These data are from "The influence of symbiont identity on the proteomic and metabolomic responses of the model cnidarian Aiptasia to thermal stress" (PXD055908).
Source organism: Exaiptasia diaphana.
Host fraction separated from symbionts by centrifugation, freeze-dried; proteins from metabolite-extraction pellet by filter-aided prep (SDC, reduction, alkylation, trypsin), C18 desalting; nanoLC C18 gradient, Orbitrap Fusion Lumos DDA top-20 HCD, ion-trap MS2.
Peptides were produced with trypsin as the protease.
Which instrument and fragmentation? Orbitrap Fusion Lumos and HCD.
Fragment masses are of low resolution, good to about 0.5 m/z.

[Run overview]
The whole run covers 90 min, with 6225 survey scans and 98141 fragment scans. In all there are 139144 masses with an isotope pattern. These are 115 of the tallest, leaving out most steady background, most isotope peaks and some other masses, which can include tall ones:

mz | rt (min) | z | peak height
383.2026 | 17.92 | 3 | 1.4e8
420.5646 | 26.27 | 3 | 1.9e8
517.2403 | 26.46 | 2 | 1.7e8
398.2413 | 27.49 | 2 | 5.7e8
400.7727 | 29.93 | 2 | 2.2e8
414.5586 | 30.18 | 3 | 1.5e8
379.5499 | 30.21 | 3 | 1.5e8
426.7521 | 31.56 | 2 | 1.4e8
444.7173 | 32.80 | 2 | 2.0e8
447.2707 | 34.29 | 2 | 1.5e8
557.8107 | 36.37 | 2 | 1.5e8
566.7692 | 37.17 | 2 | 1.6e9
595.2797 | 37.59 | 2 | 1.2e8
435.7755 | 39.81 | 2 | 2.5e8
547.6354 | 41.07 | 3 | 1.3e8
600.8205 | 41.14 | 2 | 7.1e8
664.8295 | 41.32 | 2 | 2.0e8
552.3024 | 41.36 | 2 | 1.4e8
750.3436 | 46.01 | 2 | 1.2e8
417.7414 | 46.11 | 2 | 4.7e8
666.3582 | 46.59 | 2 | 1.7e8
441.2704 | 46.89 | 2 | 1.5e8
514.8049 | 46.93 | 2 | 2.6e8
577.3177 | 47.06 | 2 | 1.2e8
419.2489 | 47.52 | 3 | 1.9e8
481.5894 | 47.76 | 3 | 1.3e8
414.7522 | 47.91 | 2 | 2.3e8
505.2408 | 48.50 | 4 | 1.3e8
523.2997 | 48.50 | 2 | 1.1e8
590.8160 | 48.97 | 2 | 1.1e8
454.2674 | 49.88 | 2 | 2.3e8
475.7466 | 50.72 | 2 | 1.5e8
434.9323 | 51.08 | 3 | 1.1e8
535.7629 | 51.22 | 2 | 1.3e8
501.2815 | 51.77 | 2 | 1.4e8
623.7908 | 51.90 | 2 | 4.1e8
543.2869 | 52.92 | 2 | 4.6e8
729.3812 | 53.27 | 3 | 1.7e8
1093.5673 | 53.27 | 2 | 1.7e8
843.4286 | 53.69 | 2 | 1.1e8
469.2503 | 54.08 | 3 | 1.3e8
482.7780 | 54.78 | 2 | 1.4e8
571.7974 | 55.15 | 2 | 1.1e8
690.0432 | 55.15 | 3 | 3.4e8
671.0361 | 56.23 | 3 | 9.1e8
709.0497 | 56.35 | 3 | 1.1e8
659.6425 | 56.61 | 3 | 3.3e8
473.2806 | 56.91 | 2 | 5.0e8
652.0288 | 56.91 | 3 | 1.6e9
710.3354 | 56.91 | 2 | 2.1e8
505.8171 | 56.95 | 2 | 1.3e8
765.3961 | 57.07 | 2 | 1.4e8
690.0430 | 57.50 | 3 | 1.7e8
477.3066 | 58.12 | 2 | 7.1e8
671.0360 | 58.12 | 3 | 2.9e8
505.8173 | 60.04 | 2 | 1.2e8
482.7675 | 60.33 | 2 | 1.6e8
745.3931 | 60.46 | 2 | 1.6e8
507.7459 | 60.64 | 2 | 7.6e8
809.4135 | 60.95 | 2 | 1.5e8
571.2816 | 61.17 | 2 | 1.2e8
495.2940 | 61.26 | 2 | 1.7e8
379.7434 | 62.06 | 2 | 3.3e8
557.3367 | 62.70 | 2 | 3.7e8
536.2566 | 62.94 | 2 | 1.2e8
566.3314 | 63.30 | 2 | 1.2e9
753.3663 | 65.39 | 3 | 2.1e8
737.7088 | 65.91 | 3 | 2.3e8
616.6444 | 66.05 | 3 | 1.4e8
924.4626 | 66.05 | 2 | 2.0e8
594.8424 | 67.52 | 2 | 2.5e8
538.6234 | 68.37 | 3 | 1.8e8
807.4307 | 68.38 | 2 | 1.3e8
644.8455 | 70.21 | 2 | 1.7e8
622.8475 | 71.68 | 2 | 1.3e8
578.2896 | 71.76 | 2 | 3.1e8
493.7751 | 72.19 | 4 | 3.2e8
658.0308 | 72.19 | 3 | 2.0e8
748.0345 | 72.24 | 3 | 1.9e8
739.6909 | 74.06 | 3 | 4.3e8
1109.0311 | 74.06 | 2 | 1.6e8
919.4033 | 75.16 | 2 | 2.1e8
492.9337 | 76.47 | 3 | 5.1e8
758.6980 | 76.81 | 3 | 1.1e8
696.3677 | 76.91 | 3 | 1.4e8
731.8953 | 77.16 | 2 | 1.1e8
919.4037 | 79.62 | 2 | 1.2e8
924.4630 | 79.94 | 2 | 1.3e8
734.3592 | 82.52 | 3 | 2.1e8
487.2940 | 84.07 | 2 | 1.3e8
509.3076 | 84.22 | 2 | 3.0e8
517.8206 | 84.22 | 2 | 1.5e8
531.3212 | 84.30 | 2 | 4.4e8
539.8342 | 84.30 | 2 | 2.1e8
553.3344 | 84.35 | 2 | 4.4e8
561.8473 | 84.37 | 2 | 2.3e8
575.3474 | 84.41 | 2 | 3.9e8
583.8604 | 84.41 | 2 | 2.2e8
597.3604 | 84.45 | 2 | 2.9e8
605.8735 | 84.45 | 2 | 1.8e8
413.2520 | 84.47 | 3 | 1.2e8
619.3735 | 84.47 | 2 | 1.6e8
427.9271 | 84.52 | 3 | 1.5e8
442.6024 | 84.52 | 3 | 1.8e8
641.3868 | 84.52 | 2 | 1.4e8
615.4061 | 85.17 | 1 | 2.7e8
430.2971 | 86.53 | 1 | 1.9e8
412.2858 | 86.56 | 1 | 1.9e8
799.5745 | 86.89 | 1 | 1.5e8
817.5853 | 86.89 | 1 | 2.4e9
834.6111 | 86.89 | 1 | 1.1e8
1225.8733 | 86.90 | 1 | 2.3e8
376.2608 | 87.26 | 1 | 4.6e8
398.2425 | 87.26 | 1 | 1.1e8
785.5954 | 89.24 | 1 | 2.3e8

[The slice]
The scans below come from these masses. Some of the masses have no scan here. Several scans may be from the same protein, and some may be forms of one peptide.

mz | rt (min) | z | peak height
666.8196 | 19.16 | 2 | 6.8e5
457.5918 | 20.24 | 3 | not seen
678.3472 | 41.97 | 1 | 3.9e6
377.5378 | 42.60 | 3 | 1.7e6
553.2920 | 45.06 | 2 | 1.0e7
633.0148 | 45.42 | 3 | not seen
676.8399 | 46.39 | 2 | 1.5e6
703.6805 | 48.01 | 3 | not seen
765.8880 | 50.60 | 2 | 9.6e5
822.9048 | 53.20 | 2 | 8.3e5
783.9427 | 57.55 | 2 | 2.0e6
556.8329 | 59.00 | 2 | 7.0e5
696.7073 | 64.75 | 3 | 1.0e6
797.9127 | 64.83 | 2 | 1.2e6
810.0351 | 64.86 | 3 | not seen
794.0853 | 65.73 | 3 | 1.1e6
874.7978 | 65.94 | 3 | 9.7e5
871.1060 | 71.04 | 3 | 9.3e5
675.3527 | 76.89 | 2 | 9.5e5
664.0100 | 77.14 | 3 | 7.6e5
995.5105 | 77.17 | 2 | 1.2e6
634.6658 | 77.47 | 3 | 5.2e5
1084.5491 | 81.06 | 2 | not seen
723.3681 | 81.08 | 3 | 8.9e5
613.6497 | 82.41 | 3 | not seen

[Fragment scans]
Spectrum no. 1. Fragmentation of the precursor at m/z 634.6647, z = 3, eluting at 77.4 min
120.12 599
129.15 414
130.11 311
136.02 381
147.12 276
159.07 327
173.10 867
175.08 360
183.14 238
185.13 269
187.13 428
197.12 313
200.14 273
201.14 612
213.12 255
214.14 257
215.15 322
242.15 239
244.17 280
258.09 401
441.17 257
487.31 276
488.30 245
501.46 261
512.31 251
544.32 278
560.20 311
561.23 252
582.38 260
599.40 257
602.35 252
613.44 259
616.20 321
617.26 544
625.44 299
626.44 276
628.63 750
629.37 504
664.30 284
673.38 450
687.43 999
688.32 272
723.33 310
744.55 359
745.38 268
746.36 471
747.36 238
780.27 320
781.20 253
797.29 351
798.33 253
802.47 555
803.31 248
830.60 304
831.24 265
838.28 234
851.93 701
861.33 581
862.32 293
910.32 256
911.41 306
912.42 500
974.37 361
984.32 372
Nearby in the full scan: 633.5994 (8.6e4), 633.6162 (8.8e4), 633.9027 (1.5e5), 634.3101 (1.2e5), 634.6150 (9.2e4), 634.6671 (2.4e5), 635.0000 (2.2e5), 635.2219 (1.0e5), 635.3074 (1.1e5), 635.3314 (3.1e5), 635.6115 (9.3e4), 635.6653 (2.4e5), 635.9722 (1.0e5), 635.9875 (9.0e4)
Candidate: QLTDVEELLDSVQEKR, probability 0.99
From: Dystonin-like (A0A913WYD5)
Marked peaks: 175.08: y1 +R, 560.20: y4 +QEK, 746.36: y6 +SV, 861.33: y7 +D, 974.37: y8 +L, 544.32: y9 2+ +L, 673.38: y11 2+ +EE, 723.33: y12 2+ +V, 780.27: y13 2+ +D, 831.24: y14 2+ +T, 242.15: b2 +QL, 664.30: y11-H2O 2+, 441.17: b4-NH3, 910.32: b8-H2O, 512.31: b9-H2O 2+, 613.44: b11-H2O 2+, 214.14: a2, 628.63: parent-H2O 3+, 747.36: y6 iso1, 862.32: y7 iso1

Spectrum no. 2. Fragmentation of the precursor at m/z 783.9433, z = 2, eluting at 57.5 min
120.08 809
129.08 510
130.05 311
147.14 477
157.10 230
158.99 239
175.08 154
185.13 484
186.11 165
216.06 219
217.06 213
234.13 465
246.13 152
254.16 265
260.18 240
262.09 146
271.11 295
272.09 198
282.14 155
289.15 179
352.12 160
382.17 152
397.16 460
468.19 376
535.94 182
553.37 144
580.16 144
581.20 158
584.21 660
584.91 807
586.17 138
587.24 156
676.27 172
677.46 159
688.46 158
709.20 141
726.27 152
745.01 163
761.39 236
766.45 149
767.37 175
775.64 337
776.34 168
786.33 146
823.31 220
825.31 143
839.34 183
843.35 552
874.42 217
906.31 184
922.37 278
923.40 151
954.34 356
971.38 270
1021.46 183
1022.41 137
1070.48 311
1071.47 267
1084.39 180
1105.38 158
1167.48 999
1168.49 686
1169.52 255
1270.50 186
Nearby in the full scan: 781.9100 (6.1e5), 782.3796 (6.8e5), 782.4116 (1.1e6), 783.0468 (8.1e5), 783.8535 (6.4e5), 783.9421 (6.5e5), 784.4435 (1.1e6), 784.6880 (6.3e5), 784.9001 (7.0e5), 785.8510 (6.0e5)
Candidate: LASQPPVGTELEVVK, probability 0.95
From: Dystonin-like (A0A913WYD5)
Marked peaks: 147.14: y1 +K, 246.13: y2 +V, 587.24: y5 +LEV, 874.42: y8 +GTE, 1070.48: y10 +PV, 535.94: y10 2+, 1167.48: y11 +P, 584.21: y11 2+, 185.13: b2 +LA, 129.08: y1-H2O, 254.16: b3-H2O, 382.17: b4-H2O, 676.27: b7-NH3, 157.10: a2, 1071.47: y10 iso1, 1168.49: y11 iso1

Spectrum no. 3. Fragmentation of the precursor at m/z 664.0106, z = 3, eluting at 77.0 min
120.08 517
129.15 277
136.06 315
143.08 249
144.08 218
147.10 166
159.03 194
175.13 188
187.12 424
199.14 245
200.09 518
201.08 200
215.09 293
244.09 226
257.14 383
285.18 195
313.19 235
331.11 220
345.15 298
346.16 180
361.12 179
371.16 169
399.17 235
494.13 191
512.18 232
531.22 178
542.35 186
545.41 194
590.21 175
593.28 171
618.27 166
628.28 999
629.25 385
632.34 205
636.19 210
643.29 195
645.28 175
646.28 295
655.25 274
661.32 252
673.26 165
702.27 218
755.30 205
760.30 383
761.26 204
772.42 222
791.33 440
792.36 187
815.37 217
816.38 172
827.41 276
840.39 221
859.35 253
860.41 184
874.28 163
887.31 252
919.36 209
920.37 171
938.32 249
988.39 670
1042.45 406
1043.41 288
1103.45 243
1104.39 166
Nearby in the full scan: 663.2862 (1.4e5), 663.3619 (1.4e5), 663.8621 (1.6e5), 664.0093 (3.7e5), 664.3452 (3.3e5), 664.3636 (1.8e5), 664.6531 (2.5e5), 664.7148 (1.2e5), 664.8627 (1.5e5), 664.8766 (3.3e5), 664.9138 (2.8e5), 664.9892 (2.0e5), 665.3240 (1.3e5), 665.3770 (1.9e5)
Candidate: DVISATGENPFVVAEVQSK, probability 0.99
From: Dystonin-like (A0A913WYD5)
Marked peaks: 147.10: y1 +K, 590.21: y5, 661.32: y6 +A, 331.11: y6 2+, 760.30: y7 +V, 859.35: y8 +V, 1103.45: y10 +PF, 702.27: y13 2+ +GEN, 215.09: b2 +DV, 887.31: b9, 755.30: b8-H2O, 187.12: a2, 120.08: immonium F, 761.26: y7 iso1, 1104.39: y10 iso1

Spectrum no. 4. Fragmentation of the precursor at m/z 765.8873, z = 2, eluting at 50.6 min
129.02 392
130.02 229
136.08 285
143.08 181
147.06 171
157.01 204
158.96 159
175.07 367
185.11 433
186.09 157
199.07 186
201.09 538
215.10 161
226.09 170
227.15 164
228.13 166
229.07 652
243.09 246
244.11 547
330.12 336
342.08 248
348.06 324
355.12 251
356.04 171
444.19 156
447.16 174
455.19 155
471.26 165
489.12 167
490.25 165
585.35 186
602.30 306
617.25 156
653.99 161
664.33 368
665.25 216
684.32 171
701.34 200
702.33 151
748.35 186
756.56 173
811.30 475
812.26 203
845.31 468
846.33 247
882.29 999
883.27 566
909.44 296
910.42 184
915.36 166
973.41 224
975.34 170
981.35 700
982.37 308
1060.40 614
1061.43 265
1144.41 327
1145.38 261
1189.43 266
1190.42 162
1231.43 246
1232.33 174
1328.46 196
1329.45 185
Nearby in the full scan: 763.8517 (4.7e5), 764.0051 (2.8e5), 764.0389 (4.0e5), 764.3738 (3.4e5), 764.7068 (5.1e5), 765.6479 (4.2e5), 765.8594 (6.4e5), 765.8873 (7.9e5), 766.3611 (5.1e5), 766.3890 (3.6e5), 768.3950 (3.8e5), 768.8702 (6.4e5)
Candidate: DLLESQGSVSAAEPK, probability 0.99
From: Dystonin-like (A0A913WYD5)
Marked peaks: 147.06: y1 +K, 244.11: y2 +P, 444.19: y4 +AE, 602.30: y6 +SA, 701.34: y7 +V, 845.31: y9 +GS, 973.41: y10 +Q, 1060.40: y11 +S, 1189.43: y12 +E, 229.07: b2 +DL, 342.08: b3 +L, 471.26: b4 +E, 129.02: y1-H2O, 226.09: y2-H2O, 355.12: y3-H2O, 201.09: a2, 846.33: y9 iso1, 1061.43: y11 iso1, 1190.42: y12 iso1

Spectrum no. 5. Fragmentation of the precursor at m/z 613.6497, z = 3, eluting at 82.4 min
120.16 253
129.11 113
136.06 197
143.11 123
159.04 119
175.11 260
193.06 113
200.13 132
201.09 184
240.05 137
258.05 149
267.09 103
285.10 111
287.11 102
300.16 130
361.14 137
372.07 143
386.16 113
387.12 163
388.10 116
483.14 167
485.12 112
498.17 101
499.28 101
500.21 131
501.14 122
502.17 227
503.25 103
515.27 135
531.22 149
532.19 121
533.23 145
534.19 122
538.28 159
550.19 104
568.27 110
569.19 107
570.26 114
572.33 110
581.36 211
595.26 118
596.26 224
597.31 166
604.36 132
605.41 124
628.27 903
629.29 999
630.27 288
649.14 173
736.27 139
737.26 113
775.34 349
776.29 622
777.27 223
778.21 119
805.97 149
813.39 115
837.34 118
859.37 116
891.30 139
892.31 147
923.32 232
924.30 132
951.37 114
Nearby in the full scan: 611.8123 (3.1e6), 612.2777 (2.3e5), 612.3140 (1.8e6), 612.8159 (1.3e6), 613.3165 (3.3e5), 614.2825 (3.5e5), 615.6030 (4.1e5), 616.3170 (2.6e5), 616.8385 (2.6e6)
Candidate: EQFISGILNTSFPTER, probability 0.99
From: Dystonin-like (A0A913WYD5)
Marked peaks: 175.11: y1 +R, 502.17: y4 +PTE, 649.14: y5 +F, 736.27: y6 +S, 837.34: y7 +T, 951.37: y8 +N, 533.23: y9 2+ +L, 258.05: b2 +EQ, 775.34: b7, 287.11: y2-NH3, 240.05: b2-H2O, 500.21: b4-H2O, 387.12: b3-H2O or y3-H2O, 120.16: immonium F, 503.25: y4 iso1

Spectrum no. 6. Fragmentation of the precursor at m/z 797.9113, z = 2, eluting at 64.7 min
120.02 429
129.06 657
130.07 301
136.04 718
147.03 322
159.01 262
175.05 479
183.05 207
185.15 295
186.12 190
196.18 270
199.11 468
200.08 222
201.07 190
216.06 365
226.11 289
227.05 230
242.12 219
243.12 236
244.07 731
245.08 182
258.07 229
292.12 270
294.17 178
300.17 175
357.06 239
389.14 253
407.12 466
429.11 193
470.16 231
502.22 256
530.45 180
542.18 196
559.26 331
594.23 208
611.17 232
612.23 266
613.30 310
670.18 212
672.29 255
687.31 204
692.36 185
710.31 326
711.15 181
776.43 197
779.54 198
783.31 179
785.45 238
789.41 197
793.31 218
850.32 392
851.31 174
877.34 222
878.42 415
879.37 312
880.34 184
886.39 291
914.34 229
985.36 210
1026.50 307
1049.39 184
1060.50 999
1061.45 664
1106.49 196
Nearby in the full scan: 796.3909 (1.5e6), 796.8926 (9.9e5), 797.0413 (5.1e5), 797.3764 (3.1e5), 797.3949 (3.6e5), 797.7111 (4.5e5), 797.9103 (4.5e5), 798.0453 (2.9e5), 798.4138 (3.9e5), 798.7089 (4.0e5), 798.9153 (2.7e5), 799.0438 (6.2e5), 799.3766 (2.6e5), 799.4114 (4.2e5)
Candidate: NEYQPIYQGILEK, probability 0.99
From: Dystonin-like (A0A913WYD5)
Marked peaks: 147.03: y1 +K, 389.14: y3 +LE, 502.22: y4 +I, 559.26: y5 +G, 687.31: y6 +Q, 850.32: y7 +Y, 1060.50: y9 +PI, 244.07: b2 +NE, 407.12: b3 +Y, 129.06: y1-H2O, 258.07: y2-H2O, 216.06: a2, 136.04: immonium Y, 851.31: y7 iso1, 1061.45: y9 iso1

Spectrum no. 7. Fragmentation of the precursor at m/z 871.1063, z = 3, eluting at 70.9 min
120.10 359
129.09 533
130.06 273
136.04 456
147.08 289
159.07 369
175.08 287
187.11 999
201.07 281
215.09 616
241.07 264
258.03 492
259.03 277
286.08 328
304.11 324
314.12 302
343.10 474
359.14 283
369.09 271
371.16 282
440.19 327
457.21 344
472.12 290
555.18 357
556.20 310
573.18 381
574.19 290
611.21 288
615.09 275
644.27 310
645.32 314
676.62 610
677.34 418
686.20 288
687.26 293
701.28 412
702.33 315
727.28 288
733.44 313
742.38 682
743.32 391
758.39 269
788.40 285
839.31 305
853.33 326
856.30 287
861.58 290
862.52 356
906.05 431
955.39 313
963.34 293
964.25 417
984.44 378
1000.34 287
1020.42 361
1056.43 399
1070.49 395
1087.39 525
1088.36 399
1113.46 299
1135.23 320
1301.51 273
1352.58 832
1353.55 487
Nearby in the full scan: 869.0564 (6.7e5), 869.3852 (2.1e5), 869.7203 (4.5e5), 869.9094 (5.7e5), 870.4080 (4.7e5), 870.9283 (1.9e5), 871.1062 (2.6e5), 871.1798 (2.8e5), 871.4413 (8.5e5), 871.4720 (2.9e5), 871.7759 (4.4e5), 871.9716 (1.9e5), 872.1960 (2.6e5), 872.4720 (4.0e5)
Candidate: DVQETLDSEELPAAEIEPLKEQK, probability 0.99
From: Dystonin-like (A0A913WYD5)
Marked peaks: 147.08: y1 +K, 645.32: y5, 742.38: y6 +P, 984.44: y8 +IE, 1113.46: y9 +E, 1352.58: y12 +PAA, 676.62: y12 2+, 733.44: y13 2+ +L, 862.52: y15 2+ +EE, 906.05: y16 2+ +S, 963.34: y17 2+ +D, 1020.42: y18 2+ +L, 1070.49: y19 2+ +T, 1135.23: y20 2+ +E, 215.09: b2 +DV, 343.10: b3 +Q, 472.12: b4 +E, 573.18: b5 +T, 686.20: b6 +L, 129.09: y1-H2O, 555.18: b5-H2O, 1000.34: b9-NH3, 187.11: a2, 743.32: y6 iso1, 1353.55: y12 iso1

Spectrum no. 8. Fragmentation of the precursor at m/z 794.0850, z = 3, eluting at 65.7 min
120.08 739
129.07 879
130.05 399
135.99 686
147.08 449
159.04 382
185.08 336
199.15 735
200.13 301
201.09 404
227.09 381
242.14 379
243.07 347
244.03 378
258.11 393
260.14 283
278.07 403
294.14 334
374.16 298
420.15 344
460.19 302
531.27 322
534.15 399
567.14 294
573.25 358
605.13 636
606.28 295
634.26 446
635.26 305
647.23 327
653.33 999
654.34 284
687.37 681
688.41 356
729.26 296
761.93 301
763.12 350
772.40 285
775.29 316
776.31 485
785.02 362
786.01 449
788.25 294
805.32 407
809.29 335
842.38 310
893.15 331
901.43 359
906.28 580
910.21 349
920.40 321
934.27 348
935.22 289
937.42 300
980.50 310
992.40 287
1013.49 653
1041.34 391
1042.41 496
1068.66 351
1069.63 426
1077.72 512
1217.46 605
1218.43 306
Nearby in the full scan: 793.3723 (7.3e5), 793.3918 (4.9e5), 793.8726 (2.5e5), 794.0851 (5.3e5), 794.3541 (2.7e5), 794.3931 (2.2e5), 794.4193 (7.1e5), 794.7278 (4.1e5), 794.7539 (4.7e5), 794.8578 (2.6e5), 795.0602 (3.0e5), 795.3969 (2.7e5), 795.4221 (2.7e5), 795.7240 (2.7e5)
Candidate: ILQNDILSHEPSVESLSTAAQK, probability 0.90
From: Dystonin-like (A0A913WYD5)
Marked peaks: 147.08: y1 +K, 260.14: y5 2+, 605.13: y6 +S, 805.32: y8 +SL, 934.27: y9 +E, 1217.46: y12 +PSV, 786.01: y15 2+ +SHE, 842.38: y16 2+ +L, 1013.49: y19 2+ +NDI, 1077.72: y20 2+ +Q, 227.09: b2 +IL, 567.14: b5-NH3, 199.15: a2, 606.28: y6 iso1, 1218.43: y12 iso1

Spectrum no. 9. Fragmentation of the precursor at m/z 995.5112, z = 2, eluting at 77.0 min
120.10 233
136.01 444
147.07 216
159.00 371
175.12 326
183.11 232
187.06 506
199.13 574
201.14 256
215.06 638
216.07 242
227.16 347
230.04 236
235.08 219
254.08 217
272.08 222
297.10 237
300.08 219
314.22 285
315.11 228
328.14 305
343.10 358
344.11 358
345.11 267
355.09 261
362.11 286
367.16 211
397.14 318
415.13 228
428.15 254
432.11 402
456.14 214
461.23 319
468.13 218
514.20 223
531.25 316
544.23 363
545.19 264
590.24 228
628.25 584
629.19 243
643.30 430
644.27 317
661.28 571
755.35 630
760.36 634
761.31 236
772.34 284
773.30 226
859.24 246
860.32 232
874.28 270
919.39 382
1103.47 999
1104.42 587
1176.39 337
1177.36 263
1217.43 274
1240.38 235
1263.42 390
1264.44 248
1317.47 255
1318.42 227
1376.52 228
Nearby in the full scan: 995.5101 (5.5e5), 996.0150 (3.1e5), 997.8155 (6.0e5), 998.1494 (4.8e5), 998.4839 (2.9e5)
The same neutral mass as scan 3, in a different charge state and at about the same time. Recurring here: that scan's b2, y1, y5, y6, y7 and y10.
Candidate: DVISATGENPFVVAEVQSK, probability 0.99
From: Dystonin-like (A0A913WYD5)
Marked peaks: 147.07: y1 +K, 362.11: y3 +QS, 461.23: y4 +V, 590.24: y5 +E, 661.28: y6 +A, 760.36: y7 +V, 1103.47: y10 +PFV, 215.06: b2 +DV, 328.14: b3 +I, 415.13: b4 +S, 773.30: b8, 643.30: y6-H2O, 397.14: b4-H2O, 468.13: b5-H2O, 755.35: b8-H2O, 187.06: a2, 300.08: a3, 120.10: immonium F, 761.31: y7 iso1, 1104.42: y10 iso1

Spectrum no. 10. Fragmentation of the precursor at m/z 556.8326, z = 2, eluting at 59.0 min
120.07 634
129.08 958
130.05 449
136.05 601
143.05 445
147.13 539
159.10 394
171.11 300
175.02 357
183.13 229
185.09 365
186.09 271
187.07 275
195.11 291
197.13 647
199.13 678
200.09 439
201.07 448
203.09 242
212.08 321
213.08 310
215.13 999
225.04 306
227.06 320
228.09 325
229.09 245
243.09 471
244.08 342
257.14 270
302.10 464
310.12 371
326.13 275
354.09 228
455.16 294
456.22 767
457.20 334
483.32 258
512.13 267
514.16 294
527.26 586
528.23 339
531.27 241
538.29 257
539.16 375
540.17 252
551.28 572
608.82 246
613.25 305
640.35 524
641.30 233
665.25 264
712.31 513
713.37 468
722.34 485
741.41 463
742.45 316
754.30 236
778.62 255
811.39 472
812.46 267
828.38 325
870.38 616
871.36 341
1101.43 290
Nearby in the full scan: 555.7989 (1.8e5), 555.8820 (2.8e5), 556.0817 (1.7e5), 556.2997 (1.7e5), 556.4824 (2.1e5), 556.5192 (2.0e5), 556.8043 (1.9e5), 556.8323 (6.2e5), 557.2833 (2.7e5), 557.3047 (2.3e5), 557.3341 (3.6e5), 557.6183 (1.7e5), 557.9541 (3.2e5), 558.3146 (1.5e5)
Candidate: EIETLAPLVK, probability 0.99
From: Dystonin-like (A0A913WYD5)
Marked peaks: 147.13: y1 +K, 456.22: y4 +PLV, 527.26: y5 +A, 640.35: y6 +L, 741.41: y7 +T, 870.38: y8 +E, 243.09: b2 +EI, 754.30: b7, 228.09: y2-H2O, 483.32: y9-H2O 2+, 225.04: b2-H2O, 354.09: b3-H2O, 455.16: b4-H2O, 215.13: a2, 641.30: y6 iso1, 871.36: y8 iso1

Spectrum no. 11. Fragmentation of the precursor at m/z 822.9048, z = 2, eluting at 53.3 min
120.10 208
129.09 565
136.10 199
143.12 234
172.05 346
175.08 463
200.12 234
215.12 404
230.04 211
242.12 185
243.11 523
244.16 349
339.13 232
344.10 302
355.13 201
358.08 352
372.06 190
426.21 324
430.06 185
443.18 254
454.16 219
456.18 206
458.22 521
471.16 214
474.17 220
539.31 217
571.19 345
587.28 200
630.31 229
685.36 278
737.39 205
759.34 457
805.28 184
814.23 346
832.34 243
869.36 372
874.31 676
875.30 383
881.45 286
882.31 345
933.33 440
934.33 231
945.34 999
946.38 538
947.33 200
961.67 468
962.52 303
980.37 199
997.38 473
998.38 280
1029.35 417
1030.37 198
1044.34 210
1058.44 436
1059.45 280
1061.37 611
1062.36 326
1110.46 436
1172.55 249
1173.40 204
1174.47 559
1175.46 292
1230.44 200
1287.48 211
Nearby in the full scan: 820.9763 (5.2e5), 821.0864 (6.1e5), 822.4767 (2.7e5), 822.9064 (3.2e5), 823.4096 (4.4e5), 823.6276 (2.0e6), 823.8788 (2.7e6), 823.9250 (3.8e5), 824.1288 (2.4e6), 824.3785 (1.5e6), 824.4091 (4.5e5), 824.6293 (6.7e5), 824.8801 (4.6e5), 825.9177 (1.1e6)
Candidate: AGNDLLQTM(ox)NLGPER, probability 0.99
From: Dystonin-like (A0A913WYD5)
Marked peaks: 175.08: y1 +R, 458.22: y4 +GPE, 571.19: y5 +L, 685.36: y6 +N, 832.34: y7 +M(ox), 933.33: y8 +T, 1061.37: y9 +Q, 1174.47: y10 +L, 1287.48: y11 +L, 759.34: y13 2+ +ND, 129.09: b2 +AG, 243.11: b3 +N, 358.08: b4 +D, 471.16: b5 +L, 1044.34: y9-NH3, 454.16: b5-NH3, 215.12: a3, 443.18: a5, 814.23: parent-H2O 2+, 934.33: y8 iso1, 1062.36: y9 iso1, 1175.46: y10 iso1

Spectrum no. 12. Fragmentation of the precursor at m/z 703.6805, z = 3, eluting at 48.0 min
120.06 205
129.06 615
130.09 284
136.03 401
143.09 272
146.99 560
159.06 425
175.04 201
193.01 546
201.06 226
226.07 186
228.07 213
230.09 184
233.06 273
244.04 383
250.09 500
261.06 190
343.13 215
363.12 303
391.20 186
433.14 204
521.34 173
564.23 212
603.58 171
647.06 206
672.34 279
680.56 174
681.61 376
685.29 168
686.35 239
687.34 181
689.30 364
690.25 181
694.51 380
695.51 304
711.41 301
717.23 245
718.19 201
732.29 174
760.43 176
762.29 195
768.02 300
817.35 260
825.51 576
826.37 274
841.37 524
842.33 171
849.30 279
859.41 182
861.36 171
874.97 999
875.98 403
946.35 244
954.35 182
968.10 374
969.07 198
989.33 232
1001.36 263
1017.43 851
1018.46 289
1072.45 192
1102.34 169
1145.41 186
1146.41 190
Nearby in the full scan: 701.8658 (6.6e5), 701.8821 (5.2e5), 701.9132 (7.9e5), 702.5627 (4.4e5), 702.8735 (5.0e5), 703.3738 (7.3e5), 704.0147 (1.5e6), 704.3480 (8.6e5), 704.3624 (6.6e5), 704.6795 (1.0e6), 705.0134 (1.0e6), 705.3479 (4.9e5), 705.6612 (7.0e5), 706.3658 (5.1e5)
Candidate: SSSVVDLSETDKEAVESQAK, probability 0.99
From: Dystonin-like (A0A913WYD5)
Marked peaks: 433.14: y4, 732.29: y7 +AVE, 861.36: y8 +E, 989.33: y9 +K, 603.58: y11 2+ +TD, 711.41: y13 2+ +SE, 768.02: y14 2+ +L, 825.51: y15 2+ +D, 874.97: y16 2+ +V, 968.10: y18 2+ +SV, 175.04: b2 +SS, 689.30: b13 2+, 946.35: b18 2+, 129.06: y1-H2O, 201.06: y2-NH3, 244.04: b3-H2O, 343.13: b4-H2O, 680.56: b13-H2O 2+, 146.99: y1 or a2

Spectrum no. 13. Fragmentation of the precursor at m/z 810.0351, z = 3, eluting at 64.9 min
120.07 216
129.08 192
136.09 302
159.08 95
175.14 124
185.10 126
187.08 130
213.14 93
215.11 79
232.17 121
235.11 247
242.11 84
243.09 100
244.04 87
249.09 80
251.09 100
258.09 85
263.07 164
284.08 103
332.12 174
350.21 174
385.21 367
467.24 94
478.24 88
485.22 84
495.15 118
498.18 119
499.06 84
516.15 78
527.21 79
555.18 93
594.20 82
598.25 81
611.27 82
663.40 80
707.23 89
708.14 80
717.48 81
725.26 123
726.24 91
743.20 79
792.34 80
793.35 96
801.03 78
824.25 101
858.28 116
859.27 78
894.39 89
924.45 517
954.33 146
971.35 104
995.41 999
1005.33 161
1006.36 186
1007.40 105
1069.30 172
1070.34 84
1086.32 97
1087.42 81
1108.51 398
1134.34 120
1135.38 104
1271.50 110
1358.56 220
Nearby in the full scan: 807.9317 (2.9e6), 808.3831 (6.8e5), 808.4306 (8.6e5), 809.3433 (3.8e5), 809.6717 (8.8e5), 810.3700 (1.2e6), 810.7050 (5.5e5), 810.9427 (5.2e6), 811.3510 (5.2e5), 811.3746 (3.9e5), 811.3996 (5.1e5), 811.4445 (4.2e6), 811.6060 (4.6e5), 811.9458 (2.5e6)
Candidate: LQNAAIESQEFQDSC(cam)NDFVGR, probability 0.90
From: Dystonin-like (A0A913WYD5)
Marked peaks: 175.14: y1 +R, 232.17: y2 +G, 478.24: y4 +FV, 707.23: y6 +ND, 954.33: y8 +SC(cam), 1069.30: y9 +D, 801.03: y13 2+, 242.11: b2 +LQ, 498.18: b5 +NAA, 611.27: b6 +I, 215.11: y2-NH3, 594.20: b6-NH3, 120.07: immonium F, 1070.34: y9 iso1

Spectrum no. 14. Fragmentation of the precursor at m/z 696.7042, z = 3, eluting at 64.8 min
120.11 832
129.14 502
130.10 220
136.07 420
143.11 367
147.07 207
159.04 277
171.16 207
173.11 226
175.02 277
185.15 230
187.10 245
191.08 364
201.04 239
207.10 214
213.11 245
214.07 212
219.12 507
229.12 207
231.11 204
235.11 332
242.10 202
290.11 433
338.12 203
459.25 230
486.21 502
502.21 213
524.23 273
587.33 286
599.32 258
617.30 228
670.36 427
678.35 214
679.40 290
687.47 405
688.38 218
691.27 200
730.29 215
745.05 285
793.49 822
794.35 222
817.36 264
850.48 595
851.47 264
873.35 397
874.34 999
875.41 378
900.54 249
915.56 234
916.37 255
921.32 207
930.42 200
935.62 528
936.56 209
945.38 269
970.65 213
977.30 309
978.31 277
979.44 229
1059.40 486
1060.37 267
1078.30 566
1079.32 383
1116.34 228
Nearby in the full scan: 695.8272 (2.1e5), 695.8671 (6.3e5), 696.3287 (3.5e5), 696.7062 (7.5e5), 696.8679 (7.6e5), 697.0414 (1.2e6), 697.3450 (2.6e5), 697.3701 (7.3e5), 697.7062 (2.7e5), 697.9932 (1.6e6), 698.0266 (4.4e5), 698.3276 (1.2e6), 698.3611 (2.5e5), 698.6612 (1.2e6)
Candidate: FAAVNPDTVDKTVLDNQLK, probability 0.99
From: Dystonin-like (A0A913WYD5)
Marked peaks: 147.07: y1 +K, 502.21: y4 +NQL, 617.30: y5 +D, 730.29: y6 +L, 930.42: y8 +TV, 587.33: y10 2+ +DK, 687.47: y12 2+ +TV, 745.05: y13 2+ +D, 793.49: y14 2+ +P, 850.48: y15 2+ +N, 935.62: y17 2+ +AV, 219.12: b2 +FA, 290.11: b3 +A, 129.14: y1-H2O, 242.10: y2-H2O, 599.32: y5-H2O, 201.04: b2-H2O, 191.08: a2, 120.11: immonium F

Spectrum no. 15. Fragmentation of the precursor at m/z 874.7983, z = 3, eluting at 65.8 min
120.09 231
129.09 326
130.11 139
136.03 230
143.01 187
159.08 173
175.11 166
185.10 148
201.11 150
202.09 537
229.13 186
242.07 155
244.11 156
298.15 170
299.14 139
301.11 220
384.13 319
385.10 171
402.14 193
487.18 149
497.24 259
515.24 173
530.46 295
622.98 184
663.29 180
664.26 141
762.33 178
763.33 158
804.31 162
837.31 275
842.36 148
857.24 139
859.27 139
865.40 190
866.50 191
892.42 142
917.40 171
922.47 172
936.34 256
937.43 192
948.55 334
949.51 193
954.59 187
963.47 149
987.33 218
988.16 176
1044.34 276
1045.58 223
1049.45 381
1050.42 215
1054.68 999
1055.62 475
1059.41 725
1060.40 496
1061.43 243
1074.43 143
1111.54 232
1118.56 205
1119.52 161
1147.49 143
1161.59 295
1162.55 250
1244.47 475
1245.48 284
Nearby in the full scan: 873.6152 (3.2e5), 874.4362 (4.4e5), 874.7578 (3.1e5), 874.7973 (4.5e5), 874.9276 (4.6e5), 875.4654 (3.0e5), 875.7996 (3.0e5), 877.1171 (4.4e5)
Candidate: SNVTLPDGRPENAVIPAEVSTTLNK, probability 0.90
From: Dystonin-like (A0A913WYD5)
Marked peaks: 663.29: y6, 762.33: y7 +V, 1059.41: y10 +PAE, 530.46: y10 2+, 842.36: y16 2+, 948.55: y18 2+ +GR, 1054.68: y20 2+ +PD, 1111.54: y21 2+ +L, 1161.59: y22 2+ +T, 202.09: b2 +SN, 301.11: b3 +V, 402.14: b4 +T, 515.24: b5 +L, 866.50: b17 2+, 1074.43: b21 2+, 129.09: y1-H2O, 244.11: y2-NH3, 185.10: b2-NH3, 384.13: b4-H2O, 497.24: b5-H2O, 1060.40: y10 iso1

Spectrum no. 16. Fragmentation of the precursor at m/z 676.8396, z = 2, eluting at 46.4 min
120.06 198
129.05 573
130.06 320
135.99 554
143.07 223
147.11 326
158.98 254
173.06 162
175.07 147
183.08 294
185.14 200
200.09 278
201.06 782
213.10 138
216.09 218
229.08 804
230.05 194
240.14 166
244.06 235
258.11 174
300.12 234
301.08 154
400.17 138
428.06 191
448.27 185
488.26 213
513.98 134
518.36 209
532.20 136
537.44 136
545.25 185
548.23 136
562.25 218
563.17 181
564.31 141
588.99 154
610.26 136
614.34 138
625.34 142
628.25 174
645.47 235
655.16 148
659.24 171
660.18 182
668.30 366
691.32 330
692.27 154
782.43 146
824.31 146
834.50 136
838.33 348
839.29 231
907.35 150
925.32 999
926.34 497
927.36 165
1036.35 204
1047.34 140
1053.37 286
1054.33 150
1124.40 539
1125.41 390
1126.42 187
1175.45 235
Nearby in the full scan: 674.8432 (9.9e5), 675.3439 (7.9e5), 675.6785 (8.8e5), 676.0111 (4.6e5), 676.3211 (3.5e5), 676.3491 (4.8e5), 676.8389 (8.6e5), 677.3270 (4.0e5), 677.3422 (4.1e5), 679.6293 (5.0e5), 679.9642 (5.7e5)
Candidate: VEAQSFENSLTK, probability 0.99
From: Dystonin-like (A0A913WYD5)
Marked peaks: 147.11: y1 +K, 448.27: y4 +SLT, 562.25: y5 +N, 691.32: y6 +E, 838.33: y7 +F, 925.32: y8 +S, 1053.37: y9 +Q, 1124.40: y10 +A, 229.08: b2 +VE, 300.12: b3 +A, 428.06: b4 +Q, 129.05: y1-H2O, 545.25: y5-NH3, 907.35: y8-H2O, 201.06: a2, 400.17: a4, 120.06: immonium F, 692.27: y6 iso1, 839.29: y7 iso1, 926.34: y8 iso1, 1054.33: y9 iso1, 1125.41: y10 iso1

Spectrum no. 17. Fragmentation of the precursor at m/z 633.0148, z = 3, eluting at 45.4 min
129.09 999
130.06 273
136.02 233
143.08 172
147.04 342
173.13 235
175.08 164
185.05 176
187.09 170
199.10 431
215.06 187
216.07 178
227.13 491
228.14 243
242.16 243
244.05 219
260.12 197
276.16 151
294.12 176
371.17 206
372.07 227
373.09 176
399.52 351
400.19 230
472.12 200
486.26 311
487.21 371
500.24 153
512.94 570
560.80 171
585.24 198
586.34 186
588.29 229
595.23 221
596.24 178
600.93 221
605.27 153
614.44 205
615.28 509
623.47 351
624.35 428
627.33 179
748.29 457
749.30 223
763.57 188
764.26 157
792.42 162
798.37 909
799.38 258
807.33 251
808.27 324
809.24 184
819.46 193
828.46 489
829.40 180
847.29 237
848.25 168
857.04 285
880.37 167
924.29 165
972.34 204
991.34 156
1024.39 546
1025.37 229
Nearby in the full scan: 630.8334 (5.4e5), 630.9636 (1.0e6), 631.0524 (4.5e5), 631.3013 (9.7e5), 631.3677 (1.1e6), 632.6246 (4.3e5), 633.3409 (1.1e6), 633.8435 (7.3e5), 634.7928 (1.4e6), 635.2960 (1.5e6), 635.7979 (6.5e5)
Candidate: LKELQEAINDKEPEIK, probability 0.99
From: Dystonin-like (A0A913WYD5)
Marked peaks: 147.04: y1 +K, 260.12: y2 +I, 486.26: y4 +PE, 615.28: y5 +E, 972.34: y8 +NDK, 487.21: y8 2+, 472.12: y12 3+, 764.26: y13 2+ +L, 828.46: y14 2+ +E, 242.16: b2 +LK, 129.09: y1-H2O, 819.46: b14 2+ or y14-H2O 2+, 627.33: parent-H2O 3+

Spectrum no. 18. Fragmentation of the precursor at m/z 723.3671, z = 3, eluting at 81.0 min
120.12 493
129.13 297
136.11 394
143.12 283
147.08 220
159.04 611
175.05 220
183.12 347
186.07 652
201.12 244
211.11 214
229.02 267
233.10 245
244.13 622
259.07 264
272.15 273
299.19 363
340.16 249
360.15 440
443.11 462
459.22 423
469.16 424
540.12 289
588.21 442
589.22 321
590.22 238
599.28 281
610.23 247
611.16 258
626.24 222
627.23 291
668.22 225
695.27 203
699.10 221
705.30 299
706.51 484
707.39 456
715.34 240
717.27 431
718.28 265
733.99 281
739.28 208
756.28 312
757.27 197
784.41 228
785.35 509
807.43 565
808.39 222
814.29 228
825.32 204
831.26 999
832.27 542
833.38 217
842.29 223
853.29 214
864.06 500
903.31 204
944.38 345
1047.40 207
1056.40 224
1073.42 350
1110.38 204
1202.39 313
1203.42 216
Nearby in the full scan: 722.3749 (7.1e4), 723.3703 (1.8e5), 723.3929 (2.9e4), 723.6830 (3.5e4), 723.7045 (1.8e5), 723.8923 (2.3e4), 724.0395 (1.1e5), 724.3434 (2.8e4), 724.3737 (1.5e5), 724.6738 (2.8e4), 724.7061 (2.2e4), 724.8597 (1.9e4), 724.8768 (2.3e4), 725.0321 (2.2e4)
Candidate: ANIASGLEPIEEINEEVANR, probability 0.99
From: Dystonin-like (A0A913WYD5)
Marked peaks: 175.05: y1 +R, 360.15: y3 +AN, 459.22: y4 +V, 588.21: y5 +E, 717.27: y6 +E, 831.26: y7 +N, 944.38: y8 +I, 1073.42: y9 +E, 1202.39: y10 +E, 186.07: b2 +AN, 299.19: b3 +I, 229.02: b5 2+ +AS, 627.23: b7 +GL, 756.28: b8 +E, 853.29: b9 +P, 814.29: y7-NH3, 1056.40: y9-NH3, 610.23: b7-NH3, 739.28: b8-NH3, 599.28: a7, 825.32: a9, 757.27: b8 iso1, 832.27: y7 iso1, 1203.42: y10 iso1

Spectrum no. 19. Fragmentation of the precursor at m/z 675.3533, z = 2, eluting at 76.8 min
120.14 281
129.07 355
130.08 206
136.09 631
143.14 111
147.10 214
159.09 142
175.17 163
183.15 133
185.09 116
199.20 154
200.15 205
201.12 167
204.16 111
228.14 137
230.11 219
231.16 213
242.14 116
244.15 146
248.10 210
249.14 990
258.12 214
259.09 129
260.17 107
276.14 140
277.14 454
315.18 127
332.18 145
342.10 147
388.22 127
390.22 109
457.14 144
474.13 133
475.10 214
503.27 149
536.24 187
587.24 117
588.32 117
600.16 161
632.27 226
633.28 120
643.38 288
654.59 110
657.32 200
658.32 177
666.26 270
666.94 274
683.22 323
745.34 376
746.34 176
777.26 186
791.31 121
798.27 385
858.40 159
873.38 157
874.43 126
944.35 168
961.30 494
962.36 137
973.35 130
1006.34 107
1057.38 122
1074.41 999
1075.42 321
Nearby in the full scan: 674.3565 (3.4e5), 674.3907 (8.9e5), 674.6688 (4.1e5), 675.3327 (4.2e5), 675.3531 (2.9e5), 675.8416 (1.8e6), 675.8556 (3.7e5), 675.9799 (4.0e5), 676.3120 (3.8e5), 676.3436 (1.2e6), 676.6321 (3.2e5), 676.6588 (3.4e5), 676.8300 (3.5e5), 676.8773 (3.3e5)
Candidate: QFTDIIEDLQK, probability 0.95
From: Dystonin-like (A0A913WYD5)
Marked peaks: 147.10: y1 +K, 388.22: y3 +LQ, 503.27: y4 +D, 632.27: y5 +E, 745.34: y6 +I, 858.40: y7 +I, 973.35: y8 +D, 1074.41: y9 +T, 276.14: b2 +QF, 129.07: y1-H2O, 474.13: b4-H2O, 475.10: b4-NH3, 587.24: b5-H2O, 944.35: b8-H2O, 248.10: a2, 258.12: y2-NH3 or b2-H2O, 666.26: parent-H2O 2+, 120.14: immonium F, 633.28: y5 iso1, 746.34: y6 iso1

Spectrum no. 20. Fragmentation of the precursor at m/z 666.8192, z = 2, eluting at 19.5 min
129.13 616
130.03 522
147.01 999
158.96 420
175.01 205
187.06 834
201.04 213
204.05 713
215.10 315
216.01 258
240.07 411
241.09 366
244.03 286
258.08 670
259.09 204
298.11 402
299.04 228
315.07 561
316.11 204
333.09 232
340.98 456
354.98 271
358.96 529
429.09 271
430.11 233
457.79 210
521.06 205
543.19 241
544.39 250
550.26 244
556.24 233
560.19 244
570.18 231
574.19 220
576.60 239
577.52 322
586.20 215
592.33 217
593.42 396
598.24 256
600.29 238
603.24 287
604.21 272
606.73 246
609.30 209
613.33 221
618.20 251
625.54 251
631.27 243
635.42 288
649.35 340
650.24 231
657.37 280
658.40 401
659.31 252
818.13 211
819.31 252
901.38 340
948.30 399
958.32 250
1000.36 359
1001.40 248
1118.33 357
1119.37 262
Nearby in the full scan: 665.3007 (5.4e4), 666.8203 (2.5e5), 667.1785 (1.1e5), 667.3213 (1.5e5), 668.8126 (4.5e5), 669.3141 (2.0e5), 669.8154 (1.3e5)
Candidate: (cam)-SNDDDAIVIEGK, probability 0.40
From: Dystonin-like (A0A913WYD5), if the peptide is right
Marked peaks: 147.01: y1 +K, 204.05: y2 +G, 333.09: y3 +E, 658.40: y6 +IVI, 1000.36: b9, 129.13: y1-H2O, 429.09: y4-NH3, 586.20: b5-H2O, 1001.40: b9 iso1

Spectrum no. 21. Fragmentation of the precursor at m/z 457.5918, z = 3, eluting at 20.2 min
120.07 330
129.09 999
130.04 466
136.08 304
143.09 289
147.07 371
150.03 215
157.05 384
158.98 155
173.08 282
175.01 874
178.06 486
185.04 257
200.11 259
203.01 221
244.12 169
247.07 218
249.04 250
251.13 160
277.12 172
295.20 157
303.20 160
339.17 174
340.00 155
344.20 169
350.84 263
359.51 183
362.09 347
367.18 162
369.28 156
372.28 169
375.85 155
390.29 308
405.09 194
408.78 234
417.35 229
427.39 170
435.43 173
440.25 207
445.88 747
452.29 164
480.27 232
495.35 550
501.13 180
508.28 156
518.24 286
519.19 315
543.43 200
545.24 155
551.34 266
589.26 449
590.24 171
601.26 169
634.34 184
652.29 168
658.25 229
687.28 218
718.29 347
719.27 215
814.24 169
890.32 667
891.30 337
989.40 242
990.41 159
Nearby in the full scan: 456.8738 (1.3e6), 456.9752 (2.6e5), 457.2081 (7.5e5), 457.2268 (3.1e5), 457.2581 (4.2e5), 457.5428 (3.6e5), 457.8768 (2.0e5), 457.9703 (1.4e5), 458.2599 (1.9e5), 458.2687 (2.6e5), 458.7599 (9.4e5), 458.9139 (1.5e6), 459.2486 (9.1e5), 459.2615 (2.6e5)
Candidate: RPLLATAQNSGNK isolated at M+1, probability 0.99
From: Dystonin-like (A0A913WYD5)
Marked peaks: 147.07: y1 +K, 405.09: y4 +SGN, 519.19: y5 +N, 718.29: y7 +AQ, 359.51: y7 2+, 890.32: y9 +AT, 445.88: y9 2+, 367.18: b3 +RPL, 480.27: b4 +L, 551.34: b5 +A, 652.29: b6 +T, 362.09: b7 2+ +A, 244.12: y2-NH3, 634.34: b6-H2O, 417.35: b8-H2O 2+, 339.17: a3, 452.29: a4, 129.09: a1 or y1-H2O, 891.30: y9 iso1

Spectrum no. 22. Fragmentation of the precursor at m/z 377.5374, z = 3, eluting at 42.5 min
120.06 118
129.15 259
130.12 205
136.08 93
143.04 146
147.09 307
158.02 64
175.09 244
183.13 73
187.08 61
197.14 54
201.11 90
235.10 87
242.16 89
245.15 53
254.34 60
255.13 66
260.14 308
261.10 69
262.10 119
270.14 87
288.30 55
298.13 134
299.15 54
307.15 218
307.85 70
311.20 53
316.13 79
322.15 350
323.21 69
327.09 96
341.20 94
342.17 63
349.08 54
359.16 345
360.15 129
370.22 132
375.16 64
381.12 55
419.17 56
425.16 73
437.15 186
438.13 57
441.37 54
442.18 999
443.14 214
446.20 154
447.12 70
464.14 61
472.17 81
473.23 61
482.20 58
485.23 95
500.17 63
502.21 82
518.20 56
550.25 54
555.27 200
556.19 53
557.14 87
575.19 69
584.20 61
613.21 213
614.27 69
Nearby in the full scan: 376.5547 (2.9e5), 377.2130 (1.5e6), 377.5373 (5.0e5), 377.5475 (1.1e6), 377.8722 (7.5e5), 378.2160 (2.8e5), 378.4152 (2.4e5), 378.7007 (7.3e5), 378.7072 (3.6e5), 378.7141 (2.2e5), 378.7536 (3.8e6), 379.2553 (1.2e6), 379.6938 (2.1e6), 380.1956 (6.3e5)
Candidate: QLEEIEELK, probability 0.80
From: Dystonin-like (A0A913WYD5), if the peptide is right
Marked peaks: 147.09: y1 +K, 260.14: y2 +L, 518.20: y4 +EE, 316.13: y5 2+ +I, 502.21: y8 2+ +LEE, 500.17: b4, 613.21: b5 +I, 129.15: y1-H2O, 298.13: b5-H2O 2+, 242.16: b2 or y2-H2O, 307.15: b5 2+ or y5-H2O 2+, 614.27: b5 iso1

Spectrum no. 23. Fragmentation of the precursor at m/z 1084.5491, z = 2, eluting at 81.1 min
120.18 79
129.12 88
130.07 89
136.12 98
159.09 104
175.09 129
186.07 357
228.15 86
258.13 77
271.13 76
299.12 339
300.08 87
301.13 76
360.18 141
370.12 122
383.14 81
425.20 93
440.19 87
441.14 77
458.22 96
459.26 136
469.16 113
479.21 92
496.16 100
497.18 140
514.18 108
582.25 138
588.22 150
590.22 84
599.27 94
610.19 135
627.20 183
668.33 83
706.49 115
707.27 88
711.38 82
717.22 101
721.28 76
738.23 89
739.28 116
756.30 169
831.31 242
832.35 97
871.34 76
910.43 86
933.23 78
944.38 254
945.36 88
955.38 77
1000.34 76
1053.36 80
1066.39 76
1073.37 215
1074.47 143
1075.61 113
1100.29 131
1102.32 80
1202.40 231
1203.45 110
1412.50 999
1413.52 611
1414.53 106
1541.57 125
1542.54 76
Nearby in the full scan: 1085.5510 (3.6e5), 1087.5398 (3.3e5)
Same neutral mass as scan 18, at another charge and at about the same time. The peaks in common include that scan's y3, y4, y5, y6, y7, y8, y9 and y10.
Candidate: ANIASGLEPIEEINEEVANR, probability 0.99
From: Dystonin-like (A0A913WYD5)
Marked peaks: 175.09: y1 +R, 360.18: y3 +AN, 459.26: y4 +V, 588.22: y5 +E, 717.22: y6 +E, 831.31: y7 +N, 944.38: y8 +I, 1073.37: y9 +E, 1202.40: y10 +E, 1412.50: y12 +PI, 1541.57: y13 +E, 186.07: b2 +AN, 299.12: b3 +I, 370.12: b4 +A, 514.18: b6 +SG, 627.20: b7 +L, 756.30: b8 +E, 440.19: b5-NH3, 496.16: b6-H2O, 497.18: b6-NH3, 610.19: b7-NH3, 738.23: b8-H2O, 739.28: b8-NH3, 599.27: a7, 832.35: y7 iso1, 945.36: y8 iso1, 1074.47: y9 iso1, 1203.45: y10 iso1, 1413.52: y12 iso1, 1542.54: y13 iso1

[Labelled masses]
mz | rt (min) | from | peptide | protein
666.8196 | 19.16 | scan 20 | (cam)-SNDDDAIVIEGK (only a guess) | Dystonin-like (A0A913WYD5), if the peptide is right
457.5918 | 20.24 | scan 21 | RPLLATAQNSGNK isolated at M+1 | Dystonin-like (A0A913WYD5)
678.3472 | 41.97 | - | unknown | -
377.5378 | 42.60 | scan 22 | QLEEIEELK (uncertain) | Dystonin-like (A0A913WYD5), if the peptide is right
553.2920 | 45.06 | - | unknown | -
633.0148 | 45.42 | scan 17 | LKELQEAINDKEPEIK | Dystonin-like (A0A913WYD5)
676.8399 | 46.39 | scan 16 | VEAQSFENSLTK | Dystonin-like (A0A913WYD5)
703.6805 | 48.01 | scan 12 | SSSVVDLSETDKEAVESQAK | Dystonin-like (A0A913WYD5)
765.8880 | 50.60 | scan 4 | DLLESQGSVSAAEPK | Dystonin-like (A0A913WYD5)
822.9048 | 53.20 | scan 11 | AGNDLLQTM(ox)NLGPER | Dystonin-like (A0A913WYD5)
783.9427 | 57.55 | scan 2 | LASQPPVGTELEVVK | Dystonin-like (A0A913WYD5)
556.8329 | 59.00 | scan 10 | EIETLAPLVK | Dystonin-like (A0A913WYD5)
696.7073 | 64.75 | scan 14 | FAAVNPDTVDKTVLDNQLK | Dystonin-like (A0A913WYD5)
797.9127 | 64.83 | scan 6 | NEYQPIYQGILEK | Dystonin-like (A0A913WYD5)
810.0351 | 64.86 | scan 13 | LQNAAIESQEFQDSC(cam)NDFVGR | Dystonin-like (A0A913WYD5)
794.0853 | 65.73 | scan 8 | ILQNDILSHEPSVESLSTAAQK | Dystonin-like (A0A913WYD5)
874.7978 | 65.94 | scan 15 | SNVTLPDGRPENAVIPAEVSTTLNK | Dystonin-like (A0A913WYD5)
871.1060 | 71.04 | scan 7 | DVQETLDSEELPAAEIEPLKEQK | Dystonin-like (A0A913WYD5)
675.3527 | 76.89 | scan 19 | QFTDIIEDLQK | Dystonin-like (A0A913WYD5)
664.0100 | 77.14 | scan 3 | DVISATGENPFVVAEVQSK | Dystonin-like (A0A913WYD5)
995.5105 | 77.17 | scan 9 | DVISATGENPFVVAEVQSK | Dystonin-like (A0A913WYD5)
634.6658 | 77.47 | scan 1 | QLTDVEELLDSVQEKR | Dystonin-like (A0A913WYD5)
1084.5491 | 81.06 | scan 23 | ANIASGLEPIEEINEEVANR | Dystonin-like (A0A913WYD5)
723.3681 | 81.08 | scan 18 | ANIASGLEPIEEINEEVANR | Dystonin-like (A0A913WYD5)
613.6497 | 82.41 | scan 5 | EQFISGILNTSFPTER | Dystonin-like (A0A913WYD5)

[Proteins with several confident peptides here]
- Scans 1, 2, 3, 4, 5, 6, 7, 8, 9, 10, 11, 12, 13, 14, 15, 16, 17, 18, 19, 21 and 23: 19 peptides of Dystonin-like (A0A913WYD5). These scans cover residues 357-381, 1357-1376, 1561-1573, 1680-1694, 2604-2614, 3518-3533, 3985-4003, 4071-4082, 4464-4484, 5480-5498, 6401-6420, 6707-6719, 7230-7244, 7370-7379, 7470-7485, 7880-7902, 7994-8008, 8127-8148 and 8955-8970 of its 9305 residues. Scans 20 and 22 may belong here too.